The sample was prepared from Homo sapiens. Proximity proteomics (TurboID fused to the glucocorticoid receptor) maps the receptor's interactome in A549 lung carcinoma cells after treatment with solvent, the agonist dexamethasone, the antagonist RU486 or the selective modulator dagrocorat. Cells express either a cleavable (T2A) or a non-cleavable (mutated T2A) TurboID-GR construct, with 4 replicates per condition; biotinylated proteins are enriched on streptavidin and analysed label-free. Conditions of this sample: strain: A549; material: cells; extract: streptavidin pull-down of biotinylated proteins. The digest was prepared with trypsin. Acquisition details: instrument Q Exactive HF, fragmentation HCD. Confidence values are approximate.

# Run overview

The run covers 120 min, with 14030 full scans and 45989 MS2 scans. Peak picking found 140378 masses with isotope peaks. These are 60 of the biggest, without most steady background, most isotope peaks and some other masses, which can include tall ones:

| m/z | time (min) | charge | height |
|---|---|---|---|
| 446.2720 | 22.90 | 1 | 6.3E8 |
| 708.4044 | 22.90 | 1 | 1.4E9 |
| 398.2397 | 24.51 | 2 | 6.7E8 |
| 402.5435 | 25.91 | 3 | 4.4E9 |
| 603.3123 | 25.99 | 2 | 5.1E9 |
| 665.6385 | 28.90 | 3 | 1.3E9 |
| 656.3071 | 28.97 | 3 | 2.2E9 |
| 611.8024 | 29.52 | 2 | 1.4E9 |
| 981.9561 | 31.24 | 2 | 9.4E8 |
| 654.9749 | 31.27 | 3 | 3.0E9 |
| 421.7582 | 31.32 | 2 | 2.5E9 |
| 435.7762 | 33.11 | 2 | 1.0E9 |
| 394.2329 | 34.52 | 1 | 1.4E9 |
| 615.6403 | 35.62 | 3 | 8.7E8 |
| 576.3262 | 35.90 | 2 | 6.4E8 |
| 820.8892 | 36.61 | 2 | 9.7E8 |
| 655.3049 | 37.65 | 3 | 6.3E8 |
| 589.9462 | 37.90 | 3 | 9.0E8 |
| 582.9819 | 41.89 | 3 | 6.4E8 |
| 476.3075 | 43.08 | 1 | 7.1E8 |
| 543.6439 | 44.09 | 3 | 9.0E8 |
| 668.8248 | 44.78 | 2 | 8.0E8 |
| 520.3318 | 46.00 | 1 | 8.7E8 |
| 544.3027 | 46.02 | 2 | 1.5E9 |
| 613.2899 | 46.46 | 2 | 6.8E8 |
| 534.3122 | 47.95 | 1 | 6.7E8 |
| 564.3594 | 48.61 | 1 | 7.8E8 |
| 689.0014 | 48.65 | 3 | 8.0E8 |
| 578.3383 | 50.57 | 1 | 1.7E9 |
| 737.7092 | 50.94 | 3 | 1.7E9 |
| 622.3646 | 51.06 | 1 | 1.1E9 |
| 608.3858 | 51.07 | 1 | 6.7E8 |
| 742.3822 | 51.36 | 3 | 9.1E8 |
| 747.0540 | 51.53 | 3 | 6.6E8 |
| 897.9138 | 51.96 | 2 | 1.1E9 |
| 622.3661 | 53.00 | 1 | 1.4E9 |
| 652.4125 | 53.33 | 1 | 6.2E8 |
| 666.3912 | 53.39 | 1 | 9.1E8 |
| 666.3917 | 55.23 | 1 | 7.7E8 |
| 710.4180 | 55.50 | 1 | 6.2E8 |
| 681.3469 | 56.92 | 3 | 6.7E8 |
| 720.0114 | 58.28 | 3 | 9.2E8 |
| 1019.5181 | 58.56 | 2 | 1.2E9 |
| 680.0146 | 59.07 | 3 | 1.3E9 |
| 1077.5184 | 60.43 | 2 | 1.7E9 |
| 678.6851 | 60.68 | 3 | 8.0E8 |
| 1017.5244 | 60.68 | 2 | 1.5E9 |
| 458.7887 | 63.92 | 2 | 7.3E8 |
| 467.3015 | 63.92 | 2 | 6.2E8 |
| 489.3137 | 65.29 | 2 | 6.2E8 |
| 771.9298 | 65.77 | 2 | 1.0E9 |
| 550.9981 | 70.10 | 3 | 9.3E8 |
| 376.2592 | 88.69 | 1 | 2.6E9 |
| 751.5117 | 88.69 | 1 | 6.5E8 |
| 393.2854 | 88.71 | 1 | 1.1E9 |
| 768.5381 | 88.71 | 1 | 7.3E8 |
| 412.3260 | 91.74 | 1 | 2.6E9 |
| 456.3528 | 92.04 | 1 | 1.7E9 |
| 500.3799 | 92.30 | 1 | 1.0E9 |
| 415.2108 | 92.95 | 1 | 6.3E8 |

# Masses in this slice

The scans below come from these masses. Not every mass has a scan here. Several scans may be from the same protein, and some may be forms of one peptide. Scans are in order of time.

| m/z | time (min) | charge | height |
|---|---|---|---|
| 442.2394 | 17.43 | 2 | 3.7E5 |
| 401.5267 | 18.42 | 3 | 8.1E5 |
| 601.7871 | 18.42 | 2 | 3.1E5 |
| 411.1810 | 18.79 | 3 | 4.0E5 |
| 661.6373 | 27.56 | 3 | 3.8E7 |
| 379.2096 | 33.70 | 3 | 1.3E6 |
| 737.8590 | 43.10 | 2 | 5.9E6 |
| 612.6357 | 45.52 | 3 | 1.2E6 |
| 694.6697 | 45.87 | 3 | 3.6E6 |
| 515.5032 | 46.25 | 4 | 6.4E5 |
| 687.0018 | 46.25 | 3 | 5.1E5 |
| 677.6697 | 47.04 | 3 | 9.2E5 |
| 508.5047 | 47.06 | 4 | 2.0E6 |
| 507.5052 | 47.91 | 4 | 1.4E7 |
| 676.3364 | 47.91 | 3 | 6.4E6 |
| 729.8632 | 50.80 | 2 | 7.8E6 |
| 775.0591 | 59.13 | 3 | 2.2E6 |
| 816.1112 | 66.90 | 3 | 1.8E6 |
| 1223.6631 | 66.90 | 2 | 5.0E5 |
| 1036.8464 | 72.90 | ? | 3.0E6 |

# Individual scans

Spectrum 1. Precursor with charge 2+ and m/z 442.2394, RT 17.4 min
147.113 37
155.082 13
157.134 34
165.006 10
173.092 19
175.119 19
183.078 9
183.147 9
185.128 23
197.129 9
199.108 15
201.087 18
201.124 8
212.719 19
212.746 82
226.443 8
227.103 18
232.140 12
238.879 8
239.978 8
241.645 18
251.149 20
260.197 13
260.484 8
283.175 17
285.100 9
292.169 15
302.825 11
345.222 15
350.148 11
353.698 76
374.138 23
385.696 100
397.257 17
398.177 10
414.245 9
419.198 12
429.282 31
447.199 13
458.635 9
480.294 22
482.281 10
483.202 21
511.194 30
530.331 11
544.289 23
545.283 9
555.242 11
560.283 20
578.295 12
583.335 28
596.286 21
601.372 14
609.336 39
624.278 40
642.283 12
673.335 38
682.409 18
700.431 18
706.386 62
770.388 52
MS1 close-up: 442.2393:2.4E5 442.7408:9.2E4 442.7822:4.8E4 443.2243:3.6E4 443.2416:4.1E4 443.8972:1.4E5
Ion assignments:
147.113	y1
183.147	a2
260.197	y2
353.698	y6-CH4SO++
374.138	internal PEM[Oxidation]
385.696	y6++
397.257	y3
480.294	y4-CH4SO
511.194	internal PEM[Oxidation]H
544.289	y4
560.283	b5-CH4SO
596.286	a5
609.336	y5-CH4SO
624.278	b5
673.335	y5
706.386	y6-CH4SO
770.388	y6
Likeliest peptide: IPEM[Oxidation]HLK (near certain)
From: Neuroblast differentiation-associated protein AHNAK (AHNAK, Q09666)

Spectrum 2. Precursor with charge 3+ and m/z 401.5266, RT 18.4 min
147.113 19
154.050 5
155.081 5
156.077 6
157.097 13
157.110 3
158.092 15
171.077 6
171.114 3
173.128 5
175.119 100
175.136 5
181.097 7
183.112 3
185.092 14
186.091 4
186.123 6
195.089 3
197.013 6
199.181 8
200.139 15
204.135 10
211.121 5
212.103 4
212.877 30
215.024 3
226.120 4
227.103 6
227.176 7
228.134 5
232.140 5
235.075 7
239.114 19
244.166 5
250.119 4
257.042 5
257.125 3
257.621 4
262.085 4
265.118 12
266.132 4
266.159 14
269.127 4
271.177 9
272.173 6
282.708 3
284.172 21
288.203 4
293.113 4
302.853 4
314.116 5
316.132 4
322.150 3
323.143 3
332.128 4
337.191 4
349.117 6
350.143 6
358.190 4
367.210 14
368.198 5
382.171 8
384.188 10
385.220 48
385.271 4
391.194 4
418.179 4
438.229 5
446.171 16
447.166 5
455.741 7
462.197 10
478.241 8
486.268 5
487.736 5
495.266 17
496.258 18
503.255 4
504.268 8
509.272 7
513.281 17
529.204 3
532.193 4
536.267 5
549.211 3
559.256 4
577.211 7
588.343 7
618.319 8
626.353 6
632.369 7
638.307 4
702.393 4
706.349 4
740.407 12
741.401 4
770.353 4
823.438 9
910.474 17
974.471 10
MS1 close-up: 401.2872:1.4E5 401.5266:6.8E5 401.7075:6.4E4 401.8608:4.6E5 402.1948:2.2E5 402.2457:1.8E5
Ion assignments:
147.113	y1
266.159	y2-H2O
284.172	y2
314.116	internal PSM[Oxidation]-H2O
316.132	b3
332.128	internal PSM[Oxidation]
349.117	internal SM[Oxidation]N
367.210	y3-H2O
385.220	y3
446.171	internal PSM[Oxidation]N
455.741	y8-CH4SO++
487.736	y8++
495.266	y4-H2O
504.268	y9-CH4SO++
513.281	y4
536.267	y9++
559.256	internal PSM[Oxidation]NI
577.211	b5
740.407	y6
823.438	y7-CH4SO
910.474	y8-CH4SO
974.471	y8
Likeliest peptide: MPSM[Oxidation]NIQTHK (near certain)
From: Neuroblast differentiation-associated protein AHNAK (AHNAK, Q09666)

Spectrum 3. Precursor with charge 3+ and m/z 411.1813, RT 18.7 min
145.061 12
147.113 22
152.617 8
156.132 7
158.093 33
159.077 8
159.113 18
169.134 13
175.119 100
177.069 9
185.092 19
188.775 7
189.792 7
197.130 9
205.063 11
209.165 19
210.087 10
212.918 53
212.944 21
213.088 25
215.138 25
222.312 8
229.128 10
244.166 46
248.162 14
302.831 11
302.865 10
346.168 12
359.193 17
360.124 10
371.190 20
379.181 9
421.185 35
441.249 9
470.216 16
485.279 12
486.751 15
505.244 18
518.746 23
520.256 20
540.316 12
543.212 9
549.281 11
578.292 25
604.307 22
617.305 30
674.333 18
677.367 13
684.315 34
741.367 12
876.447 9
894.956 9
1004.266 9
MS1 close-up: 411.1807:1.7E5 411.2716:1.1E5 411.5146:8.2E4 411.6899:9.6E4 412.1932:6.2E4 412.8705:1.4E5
Ion assignments:
147.113	y1
244.166	y2
360.124	b3
371.190	y6++
441.249	y4-CH4SO
505.244	y4
540.316	y5-CH4SO
543.212	b9++
604.307	y5
741.367	y6
Likeliest peptide: M[Oxidation]PDMHVNM[Oxidation]PK (likely); else MPDM[Oxidation]HVNM[Oxidation]PK (long shot)
These differ only in where the modification sits.
From: Neuroblast differentiation-associated protein AHNAK (AHNAK, Q09666)

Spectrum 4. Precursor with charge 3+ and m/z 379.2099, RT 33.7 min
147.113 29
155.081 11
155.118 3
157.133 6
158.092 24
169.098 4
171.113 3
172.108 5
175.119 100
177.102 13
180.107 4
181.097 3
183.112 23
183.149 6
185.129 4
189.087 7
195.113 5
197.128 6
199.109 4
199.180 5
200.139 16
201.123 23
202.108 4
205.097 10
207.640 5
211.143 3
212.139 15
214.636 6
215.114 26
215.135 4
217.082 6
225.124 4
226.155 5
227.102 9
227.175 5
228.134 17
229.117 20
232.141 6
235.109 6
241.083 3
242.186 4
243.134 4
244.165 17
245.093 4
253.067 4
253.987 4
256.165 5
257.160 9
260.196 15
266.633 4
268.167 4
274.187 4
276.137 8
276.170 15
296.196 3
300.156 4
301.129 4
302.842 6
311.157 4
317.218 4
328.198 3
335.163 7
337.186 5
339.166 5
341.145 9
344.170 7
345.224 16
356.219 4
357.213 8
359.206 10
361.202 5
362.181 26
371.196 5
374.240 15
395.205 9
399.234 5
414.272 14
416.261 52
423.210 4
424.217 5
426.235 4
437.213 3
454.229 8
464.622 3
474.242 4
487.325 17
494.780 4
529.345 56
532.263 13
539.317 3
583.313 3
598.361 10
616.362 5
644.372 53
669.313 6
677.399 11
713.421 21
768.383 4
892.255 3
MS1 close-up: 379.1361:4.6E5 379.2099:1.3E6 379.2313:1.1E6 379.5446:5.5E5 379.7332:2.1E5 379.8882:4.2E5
Ion assignments:
147.113	y1
242.186	y2-H2O
244.165	y4++
260.196	y2
276.170	b2
357.213	y6++
359.206	b3-CH4SO
374.240	y3
395.205	a3
423.210	b3
487.325	y4
494.780	y8++
598.361	y5-H2O
616.362	y5
713.421	y6
Likeliest peptide: FKM[Oxidation]PEINIK (near certain)
From: Neuroblast differentiation-associated protein AHNAK (AHNAK, Q09666)
Probable co-eluting peptide: LDIAAVR, charge 2, m/z 379.23; its peaks: y1 175.119, b2 229.117, y2 274.187, y3 345.224, y4 416.261, y5 529.345, y6 644.372

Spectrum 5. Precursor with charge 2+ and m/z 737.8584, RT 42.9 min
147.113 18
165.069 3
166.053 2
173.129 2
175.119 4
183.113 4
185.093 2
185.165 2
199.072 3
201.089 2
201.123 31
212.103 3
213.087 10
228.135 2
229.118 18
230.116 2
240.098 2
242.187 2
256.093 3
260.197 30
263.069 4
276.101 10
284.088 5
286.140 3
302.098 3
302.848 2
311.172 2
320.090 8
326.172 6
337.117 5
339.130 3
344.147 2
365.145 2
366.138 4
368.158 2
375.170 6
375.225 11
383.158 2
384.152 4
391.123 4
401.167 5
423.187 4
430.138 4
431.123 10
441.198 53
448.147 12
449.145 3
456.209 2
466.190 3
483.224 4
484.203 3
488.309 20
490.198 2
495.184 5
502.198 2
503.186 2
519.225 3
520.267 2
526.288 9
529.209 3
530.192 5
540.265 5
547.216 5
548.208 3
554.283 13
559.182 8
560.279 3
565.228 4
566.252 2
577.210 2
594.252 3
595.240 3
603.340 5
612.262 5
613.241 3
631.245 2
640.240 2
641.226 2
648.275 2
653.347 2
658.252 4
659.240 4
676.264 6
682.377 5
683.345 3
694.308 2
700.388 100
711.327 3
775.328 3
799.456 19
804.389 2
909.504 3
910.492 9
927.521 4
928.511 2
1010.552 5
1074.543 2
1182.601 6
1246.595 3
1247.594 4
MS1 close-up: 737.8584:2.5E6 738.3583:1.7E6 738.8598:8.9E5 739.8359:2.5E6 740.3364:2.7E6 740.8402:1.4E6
Ion assignments:
147.113	y1
185.093	internal PD-CO
201.123	a2
213.087	internal PD
228.135	internal QV
229.118	b2
242.187	y2-H2O
260.197	y2
263.069	internal DM[Oxidation]
276.101	internal M[Oxidation]Q
284.088	internal EGD-H2O
286.140	b3
302.098	internal EGD
320.090	internal GDM[Oxidation]
326.172	internal PDL
344.147	internal DLD
375.170	internal M[Oxidation]QV
375.225	y3
383.158	b4-H2O
401.167	b4
441.198	internal PDLD
448.147	internal GDM[Oxidation]Q
484.203	b5-CH4SO
488.309	y4
490.198	internal DM[Oxidation]QV
530.192	b5-H2O
548.208	b5
554.283	internal PDLDI
603.340	y5
612.262	b6-CH4SO
658.252	b6-H2O
659.240	b6-NH3
676.264	b6
682.377	y6-H2O
700.388	y6
711.327	b7-CH4SO
775.328	b7
799.456	y7
909.504	y8-H2O
910.492	y8-NH3
927.521	y8
1010.552	y9-CH4SO
1074.543	y9
1182.601	y11-CH4SO
1246.595	y11
1247.594	y11 isotope
Likeliest peptide: VEGDM[Oxidation]QVPDLDIK (near certain)
From: Neuroblast differentiation-associated protein AHNAK (AHNAK, Q09666)

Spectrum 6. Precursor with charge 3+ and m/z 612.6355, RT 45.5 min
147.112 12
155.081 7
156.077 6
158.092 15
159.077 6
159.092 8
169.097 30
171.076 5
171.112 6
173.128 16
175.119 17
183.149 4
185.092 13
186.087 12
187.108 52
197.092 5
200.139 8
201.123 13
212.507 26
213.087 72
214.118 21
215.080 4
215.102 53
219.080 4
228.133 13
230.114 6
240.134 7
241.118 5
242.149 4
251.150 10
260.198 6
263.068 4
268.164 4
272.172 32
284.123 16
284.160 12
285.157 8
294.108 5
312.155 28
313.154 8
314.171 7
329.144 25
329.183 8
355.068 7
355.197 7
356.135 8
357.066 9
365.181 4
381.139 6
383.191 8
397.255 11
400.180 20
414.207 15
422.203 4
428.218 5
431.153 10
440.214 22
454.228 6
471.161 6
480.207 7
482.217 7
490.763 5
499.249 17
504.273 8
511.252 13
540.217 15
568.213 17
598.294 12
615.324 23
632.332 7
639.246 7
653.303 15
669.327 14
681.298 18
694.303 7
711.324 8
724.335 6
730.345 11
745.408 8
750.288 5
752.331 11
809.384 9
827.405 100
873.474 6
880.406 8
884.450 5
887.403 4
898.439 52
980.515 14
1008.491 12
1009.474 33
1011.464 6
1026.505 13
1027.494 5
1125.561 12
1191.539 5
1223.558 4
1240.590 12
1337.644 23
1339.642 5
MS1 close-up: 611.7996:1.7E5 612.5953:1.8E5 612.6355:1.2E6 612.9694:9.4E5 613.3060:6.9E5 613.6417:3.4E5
Ion assignments:
147.112	y1
158.092	internal NA-CO
159.092	imm(W)
169.097	internal AP
185.092	internal PD-CO
186.087	internal NA
187.108	a2
197.092	b2-H2O
200.139	internal VQ-CO
213.087	internal PD
214.118	internal VN
215.102	b2
228.133	internal VQ
251.150	internal HL
260.198	y2
284.123	internal APD
285.157	internal VNA
312.155	internal PDV
314.171	b3
329.144	internal DVN
356.135	internal W[Dioxidation]H
383.191	internal APDV
397.255	y3
400.180	internal DVNA
414.207	y6++
428.218	b4
431.153	internal PDW[Dioxidation]
440.214	internal PDVQ
471.161	internal DW[Dioxidation]H
482.217	b5-NH3
499.249	b5
511.252	internal PDVQA
568.213	internal PDW[Dioxidation]H
598.294	y4-NH3
615.324	y4
669.327	y11++
681.298	internal PDW[Dioxidation]HL
694.303	b7-NH3
711.324	b7
730.345	y5
809.384	y6-H2O
827.405	y6
898.439	y7
1008.491	y8-H2O
1009.474	y8-NH3
1026.505	y8
1125.561	y9
1223.558	y10-NH3
1240.590	y10
1337.644	y11
Likeliest peptide: VDVNAPDVQAPDW[Dioxidation]HLK (very likely)
From: Neuroblast differentiation-associated protein AHNAK (AHNAK, Q09666)

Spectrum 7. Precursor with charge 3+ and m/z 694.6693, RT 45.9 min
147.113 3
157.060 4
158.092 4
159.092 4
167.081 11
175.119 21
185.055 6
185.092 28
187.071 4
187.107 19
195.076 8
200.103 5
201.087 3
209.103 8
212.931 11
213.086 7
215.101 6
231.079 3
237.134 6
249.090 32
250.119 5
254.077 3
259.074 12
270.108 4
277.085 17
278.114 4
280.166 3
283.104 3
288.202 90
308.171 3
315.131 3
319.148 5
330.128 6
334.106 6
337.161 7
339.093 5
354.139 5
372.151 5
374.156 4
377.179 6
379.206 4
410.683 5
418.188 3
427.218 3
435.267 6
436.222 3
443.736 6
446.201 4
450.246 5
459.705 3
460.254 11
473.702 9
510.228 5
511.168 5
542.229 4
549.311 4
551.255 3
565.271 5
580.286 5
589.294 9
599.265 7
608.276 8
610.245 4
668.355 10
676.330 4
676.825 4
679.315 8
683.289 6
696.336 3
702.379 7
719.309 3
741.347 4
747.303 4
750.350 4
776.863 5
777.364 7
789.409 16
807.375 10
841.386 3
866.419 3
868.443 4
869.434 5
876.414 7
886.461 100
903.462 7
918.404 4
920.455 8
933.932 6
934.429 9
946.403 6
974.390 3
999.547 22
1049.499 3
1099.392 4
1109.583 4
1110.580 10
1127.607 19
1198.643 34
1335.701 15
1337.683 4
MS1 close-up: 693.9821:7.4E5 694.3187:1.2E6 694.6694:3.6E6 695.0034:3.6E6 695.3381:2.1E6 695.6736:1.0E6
Ion assignments:
158.092	y1-NH3
167.081	internal PS-H2O
175.119	y1
185.092	internal PS
187.071	internal EG
200.103	internal AQ
201.087	internal AE
209.103	internal HA
213.086	b2-CH4SO
237.134	internal VH
249.090	a2
259.074	b2-H2O
270.108	b3-CH4SO
277.085	b2
288.202	y2
308.171	internal VHA
315.131	internal GGAE
334.106	b3
337.161	internal HAQ
427.218	internal PSLE
443.736	y8++
450.246	internal HAQL
460.254	y4
542.229	b11++
589.294	y5
599.265	internal PSLEGD
668.355	y12++
702.379	y6
747.303	b8
789.409	y7
869.434	y8-NH3
886.461	y8
903.462	y18++
999.547	y9
1109.583	y10-H2O
1110.580	y10-NH3
1127.607	y10
1198.643	y11
1335.701	y12
Likeliest peptide: M[Oxidation]EGGGAEVHAQLPSLEGDLR (near certain)
From: Neuroblast differentiation-associated protein AHNAK (AHNAK, Q09666)

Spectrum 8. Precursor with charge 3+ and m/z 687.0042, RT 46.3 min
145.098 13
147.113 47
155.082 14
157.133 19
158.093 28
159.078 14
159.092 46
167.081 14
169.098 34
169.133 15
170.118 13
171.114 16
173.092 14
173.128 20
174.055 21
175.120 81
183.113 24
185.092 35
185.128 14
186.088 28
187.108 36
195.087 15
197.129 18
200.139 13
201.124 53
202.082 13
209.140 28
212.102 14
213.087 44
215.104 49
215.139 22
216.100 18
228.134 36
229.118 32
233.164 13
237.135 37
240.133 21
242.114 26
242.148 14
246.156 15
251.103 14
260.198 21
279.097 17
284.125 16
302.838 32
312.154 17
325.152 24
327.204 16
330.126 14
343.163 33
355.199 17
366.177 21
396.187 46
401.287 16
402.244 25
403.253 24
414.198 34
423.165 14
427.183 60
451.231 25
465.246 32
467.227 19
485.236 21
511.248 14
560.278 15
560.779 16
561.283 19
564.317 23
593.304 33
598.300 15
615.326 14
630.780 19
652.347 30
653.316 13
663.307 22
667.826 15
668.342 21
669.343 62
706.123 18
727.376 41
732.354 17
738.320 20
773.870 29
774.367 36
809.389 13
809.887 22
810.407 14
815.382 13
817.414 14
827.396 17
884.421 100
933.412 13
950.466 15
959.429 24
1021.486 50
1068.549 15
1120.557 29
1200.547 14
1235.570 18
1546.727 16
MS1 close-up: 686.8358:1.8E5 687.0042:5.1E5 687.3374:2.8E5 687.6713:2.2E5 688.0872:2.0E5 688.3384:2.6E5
Ion assignments:
147.113	y1
159.092	imm(W)
187.108	a2
215.104	b2
260.198	y2
284.125	internal APD
312.154	internal PDV
343.163	internal DIN
414.198	y6++
427.183	internal PDVD
451.231	internal VDVH
511.248	y8++
560.779	y9++
561.283	y9++ isotope
593.304	b6-NH3
598.300	y4-NH3
615.326	y4
663.307	internal PDVDVH
667.826	y11++
773.870	y13++
774.367	y13++ isotope
809.389	y14++
809.887	y14++ isotope
827.396	y6
884.421	y7
1021.486	y8
1120.557	y9
1235.570	y10
1546.727	y13
Likeliest peptide: VDINAPDVDVHGPDW[Dioxidation]HLK (very likely)
From: Neuroblast differentiation-associated protein AHNAK (AHNAK, Q09666)

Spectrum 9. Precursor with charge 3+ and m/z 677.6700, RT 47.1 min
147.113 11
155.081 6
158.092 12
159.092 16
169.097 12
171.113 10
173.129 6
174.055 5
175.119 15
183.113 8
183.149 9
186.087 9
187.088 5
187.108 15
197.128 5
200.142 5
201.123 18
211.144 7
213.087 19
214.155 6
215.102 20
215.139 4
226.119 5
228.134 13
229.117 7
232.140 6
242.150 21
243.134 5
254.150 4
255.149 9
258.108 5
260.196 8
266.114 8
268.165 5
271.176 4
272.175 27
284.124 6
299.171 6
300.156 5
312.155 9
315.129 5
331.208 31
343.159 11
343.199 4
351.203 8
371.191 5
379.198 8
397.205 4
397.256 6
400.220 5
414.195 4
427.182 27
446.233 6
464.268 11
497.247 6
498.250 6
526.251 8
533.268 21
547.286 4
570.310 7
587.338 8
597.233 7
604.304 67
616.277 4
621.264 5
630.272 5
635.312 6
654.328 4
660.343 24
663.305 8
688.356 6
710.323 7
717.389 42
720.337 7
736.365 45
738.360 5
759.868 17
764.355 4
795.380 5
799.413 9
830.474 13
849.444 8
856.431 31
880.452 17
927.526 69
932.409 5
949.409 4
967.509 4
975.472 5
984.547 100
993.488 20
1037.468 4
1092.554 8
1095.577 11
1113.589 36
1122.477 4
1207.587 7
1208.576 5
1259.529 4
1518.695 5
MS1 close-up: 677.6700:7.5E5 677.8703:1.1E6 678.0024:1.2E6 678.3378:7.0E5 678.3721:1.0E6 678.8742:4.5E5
Against scan 8, this peptide measures about 28.00 Da lighter. Shared peaks include that scan's b2, y1 and y2. Shifted by that mass, divided by the ion's charge: scan 8's y7 to 856.431, y8 to 993.488, y8++ to 497.247, y9 to 1092.554, y10 to 1207.587.
Ion assignments:
147.113	y1
159.092	imm(W)
187.108	a2
215.102	b2
260.196	y2
284.124	internal APD
299.171	internal INA
312.155	internal PDV
343.159	internal DIN
397.256	y3
414.195	internal DINA
427.182	internal PDVD
497.247	y8++
526.251	internal PDVDV
570.310	y4-NH3
663.305	internal PDVDVH
759.868	y13++
795.380	y14++
799.413	y6
856.431	y7
975.472	y8-H2O
993.488	y8
1092.554	y9
1207.587	y10
Likeliest peptide: VDINAPDVDVHGPDW[Trp->Kynurenin]HLK (very likely)
From: Neuroblast differentiation-associated protein AHNAK (AHNAK, Q09666)

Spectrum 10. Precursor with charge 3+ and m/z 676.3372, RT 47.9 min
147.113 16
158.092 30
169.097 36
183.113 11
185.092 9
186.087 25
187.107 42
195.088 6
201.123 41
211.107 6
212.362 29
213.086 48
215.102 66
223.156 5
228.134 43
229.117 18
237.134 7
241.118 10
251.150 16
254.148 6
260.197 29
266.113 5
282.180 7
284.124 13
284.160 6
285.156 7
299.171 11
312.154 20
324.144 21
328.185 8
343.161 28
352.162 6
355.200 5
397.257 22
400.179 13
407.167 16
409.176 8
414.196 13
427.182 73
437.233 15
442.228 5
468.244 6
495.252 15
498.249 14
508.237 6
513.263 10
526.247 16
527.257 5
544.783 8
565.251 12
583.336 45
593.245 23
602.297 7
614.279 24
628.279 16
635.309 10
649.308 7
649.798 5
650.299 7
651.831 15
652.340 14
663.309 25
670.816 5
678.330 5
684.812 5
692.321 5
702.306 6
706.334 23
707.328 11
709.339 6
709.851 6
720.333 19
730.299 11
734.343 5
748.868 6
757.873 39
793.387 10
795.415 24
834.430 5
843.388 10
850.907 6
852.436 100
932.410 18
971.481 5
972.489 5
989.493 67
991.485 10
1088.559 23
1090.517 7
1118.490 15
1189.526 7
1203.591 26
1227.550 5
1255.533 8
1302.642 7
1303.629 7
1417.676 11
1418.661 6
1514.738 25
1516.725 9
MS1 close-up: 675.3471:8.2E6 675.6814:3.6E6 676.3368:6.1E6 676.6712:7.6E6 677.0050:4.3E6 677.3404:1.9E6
Compared with scan 9, this peptide measures about 4.00 Da lighter. Recurring here: that scan's b2, y1, y2 and y3. Moved by the same mass, divided by the ion's charge: that scan's y6 to 795.415, y7 to 852.436, y8 to 989.493, y8++ to 495.252, y9 to 1088.559.
Ion assignments:
147.113	y1
187.107	a2
215.102	b2
260.197	y2
284.124	internal APD
299.171	internal INA
312.154	internal PDV
328.185	b3
343.161	internal DIN
352.162	internal DVH
397.257	y3
407.167	internal HGPD
414.196	internal DINA
427.182	internal PDVD
442.228	b4
495.252	y8++
513.263	b5
526.247	internal PDVDV
544.783	y9++
583.336	y4
602.297	y10++
649.308	internal PDWHL
651.831	y11++
663.309	internal PDVDVH
707.328	b7-H2O
709.339	y12++
748.868	y13-H2O++
757.873	y13++
793.387	y14++
795.415	y6
834.430	y7-H2O
852.436	y7
971.481	y8-H2O
972.489	y8-H2O isotope
989.493	y8
1088.559	y9
1203.591	y10
1302.642	y11
1417.676	y12
1514.738	y13
Likeliest peptide: VDINAPDVDVHGPDWHLK (near certain)
From: Neuroblast differentiation-associated protein AHNAK (AHNAK, Q09666)

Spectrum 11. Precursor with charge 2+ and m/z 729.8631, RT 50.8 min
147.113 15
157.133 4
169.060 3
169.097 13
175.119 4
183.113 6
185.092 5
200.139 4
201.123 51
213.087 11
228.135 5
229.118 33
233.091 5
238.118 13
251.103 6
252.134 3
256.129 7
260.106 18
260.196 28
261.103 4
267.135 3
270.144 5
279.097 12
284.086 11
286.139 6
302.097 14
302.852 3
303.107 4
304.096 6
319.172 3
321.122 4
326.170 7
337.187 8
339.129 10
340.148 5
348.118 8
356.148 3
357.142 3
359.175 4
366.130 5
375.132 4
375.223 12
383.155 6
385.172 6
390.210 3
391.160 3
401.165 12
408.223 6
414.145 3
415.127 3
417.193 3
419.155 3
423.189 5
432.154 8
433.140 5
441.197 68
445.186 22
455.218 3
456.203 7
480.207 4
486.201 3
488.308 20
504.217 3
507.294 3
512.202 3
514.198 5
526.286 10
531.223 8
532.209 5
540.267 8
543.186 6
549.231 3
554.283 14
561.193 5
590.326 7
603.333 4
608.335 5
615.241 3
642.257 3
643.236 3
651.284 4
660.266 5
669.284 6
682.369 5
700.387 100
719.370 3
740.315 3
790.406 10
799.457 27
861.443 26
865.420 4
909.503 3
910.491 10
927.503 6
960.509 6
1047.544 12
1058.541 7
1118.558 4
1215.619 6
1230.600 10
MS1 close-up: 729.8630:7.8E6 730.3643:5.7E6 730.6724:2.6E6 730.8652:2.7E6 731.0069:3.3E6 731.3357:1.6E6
Against scan 5, this peptide measures about 15.99 Da lighter. Shared peaks include that scan's b4, y1, y2, y3, y4, y5, y6 and y7. Moved by the same mass: scan 5's b5 to 532.209, b6 to 660.266, y11 to 1230.600.
Ion assignments:
147.113	y1
185.092	internal PD-CO
200.139	internal QV-CO
201.123	a2
213.087	internal PD
228.135	internal QV
229.118	b2
260.106	internal MQ
260.196	y2
284.086	internal EGD-H2O
286.139	b3
302.097	internal EGD
304.096	internal GDM
326.170	internal PDL
359.175	internal MQV
375.132	internal DMQ
375.223	y3
383.155	b4-H2O
401.165	b4
432.154	internal GDMQ
433.140	internal EGDM
441.197	internal PDLD
488.308	y4
514.198	b5-H2O
532.209	b5
554.283	internal PDLDI
603.333	y5
642.257	b6-H2O
643.236	b6-NH3
660.266	b6
700.387	y6
799.457	y7
909.503	y8-H2O
910.491	y8-NH3
1230.600	y11
Likeliest peptide: VEGDMQVPDLDIK (near certain)
From: Neuroblast differentiation-associated protein AHNAK (AHNAK, Q09666)

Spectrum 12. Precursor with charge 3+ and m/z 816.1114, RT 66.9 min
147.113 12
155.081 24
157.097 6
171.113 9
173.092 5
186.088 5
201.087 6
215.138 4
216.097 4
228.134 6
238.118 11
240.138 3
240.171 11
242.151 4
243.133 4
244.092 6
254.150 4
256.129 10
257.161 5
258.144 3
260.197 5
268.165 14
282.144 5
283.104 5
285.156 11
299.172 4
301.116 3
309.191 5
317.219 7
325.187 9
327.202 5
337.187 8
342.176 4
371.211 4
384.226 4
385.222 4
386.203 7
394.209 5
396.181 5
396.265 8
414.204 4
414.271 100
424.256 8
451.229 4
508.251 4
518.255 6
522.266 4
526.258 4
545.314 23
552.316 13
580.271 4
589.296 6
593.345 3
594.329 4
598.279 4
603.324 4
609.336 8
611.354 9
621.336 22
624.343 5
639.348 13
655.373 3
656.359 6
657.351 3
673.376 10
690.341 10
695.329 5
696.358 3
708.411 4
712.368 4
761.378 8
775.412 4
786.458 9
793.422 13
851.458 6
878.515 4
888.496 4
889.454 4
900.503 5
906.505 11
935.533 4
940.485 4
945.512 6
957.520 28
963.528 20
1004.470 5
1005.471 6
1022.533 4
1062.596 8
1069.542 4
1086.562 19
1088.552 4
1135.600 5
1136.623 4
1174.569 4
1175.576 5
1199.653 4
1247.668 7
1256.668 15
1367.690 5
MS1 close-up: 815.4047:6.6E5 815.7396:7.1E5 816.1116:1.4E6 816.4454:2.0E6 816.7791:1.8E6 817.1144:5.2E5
Ion assignments:
147.113	y1
155.081	b2
157.097	internal VG
171.113	internal GL
186.088	internal QG
215.138	internal LE-CO
228.134	a3
238.118	b3-H2O
242.151	internal LQ
243.133	internal LE
256.129	b3
258.144	internal TVG
260.197	y2
268.165	internal GLP
283.104	internal EGN-H2O
285.156	internal GVQ
299.172	internal QGL
301.116	internal EGN
317.219	y3
325.187	internal GGLP
327.202	internal GIGV
337.187	y6++
342.176	internal GVQG
385.222	y7-NH3++
394.209	b5-H2O
414.271	y4
424.256	internal PGIGV
451.229	b6-H2O
508.251	b7-H2O
526.258	b7
545.314	y5
552.316	internal PGIGVQ
611.354	a8
621.336	b8-H2O
639.348	b8
673.376	y6
775.412	b10-H2O
786.458	y7
793.422	b10
878.515	a11
888.496	b11-H2O
900.503	y8
906.505	b11
935.533	a12
940.485	y9-NH3
945.512	b12-H2O
957.520	y9
963.528	b12
1062.596	b13
1069.542	y10-NH3
1086.562	y10
1199.653	y11
1247.668	b15
1256.668	y12
1367.690	y13-NH3
Likeliest peptide: GPTVGGGLPGIGVQGLEGNLQMPGIK (near certain)
From: Neuroblast differentiation-associated protein AHNAK (AHNAK, Q09666)

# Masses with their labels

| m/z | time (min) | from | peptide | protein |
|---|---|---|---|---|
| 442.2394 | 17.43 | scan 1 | IPEM[Oxidation]HLK | AHNAK |
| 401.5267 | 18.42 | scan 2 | MPSM[Oxidation]NIQTHK | AHNAK |
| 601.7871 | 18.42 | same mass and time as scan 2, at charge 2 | MPSM[Oxidation]NIQTHK | AHNAK |
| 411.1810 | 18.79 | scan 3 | M[Oxidation]PDMHVNM[Oxidation]PK (site uncertain) | AHNAK |
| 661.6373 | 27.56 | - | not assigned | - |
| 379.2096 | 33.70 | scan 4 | FKM[Oxidation]PEINIK | AHNAK |
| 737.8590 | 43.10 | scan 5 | VEGDM[Oxidation]QVPDLDIK | AHNAK |
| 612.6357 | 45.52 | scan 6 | VDVNAPDVQAPDW[Dioxidation]HLK | AHNAK |
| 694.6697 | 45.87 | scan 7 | M[Oxidation]EGGGAEVHAQLPSLEGDLR | AHNAK |
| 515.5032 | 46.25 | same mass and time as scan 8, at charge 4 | VDINAPDVDVHGPDW[Dioxidation]HLK | AHNAK |
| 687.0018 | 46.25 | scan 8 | VDINAPDVDVHGPDW[Dioxidation]HLK | AHNAK |
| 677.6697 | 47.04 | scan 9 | VDINAPDVDVHGPDW[Trp->Kynurenin]HLK | AHNAK |
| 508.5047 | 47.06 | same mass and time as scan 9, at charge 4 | VDINAPDVDVHGPDW[Trp->Kynurenin]HLK | AHNAK |
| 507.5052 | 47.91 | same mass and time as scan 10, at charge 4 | VDINAPDVDVHGPDWHLK | AHNAK |
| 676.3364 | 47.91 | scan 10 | VDINAPDVDVHGPDWHLK | AHNAK |
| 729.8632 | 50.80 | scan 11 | VEGDMQVPDLDIK | AHNAK |
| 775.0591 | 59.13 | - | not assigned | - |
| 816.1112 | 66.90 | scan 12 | GPTVGGGLPGIGVQGLEGNLQMPGIK | AHNAK |
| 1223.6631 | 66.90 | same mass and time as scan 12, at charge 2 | GPTVGGGLPGIGVQGLEGNLQMPGIK | AHNAK |
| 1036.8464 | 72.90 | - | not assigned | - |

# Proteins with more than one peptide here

- Scans 1, 2, 3, 4, 5, 6, 7, 8, 9, 10, 11 and 12: 9 peptides of Neuroblast differentiation-associated protein AHNAK (AHNAK, Q09666). These scans cover residues 1569-1578, 2494-2509, 3283-3292, 3584-3601, 3735-3741, 3898-3910, 4837-4845, 5248-5267 and 5473-5498 of its 5890 residues.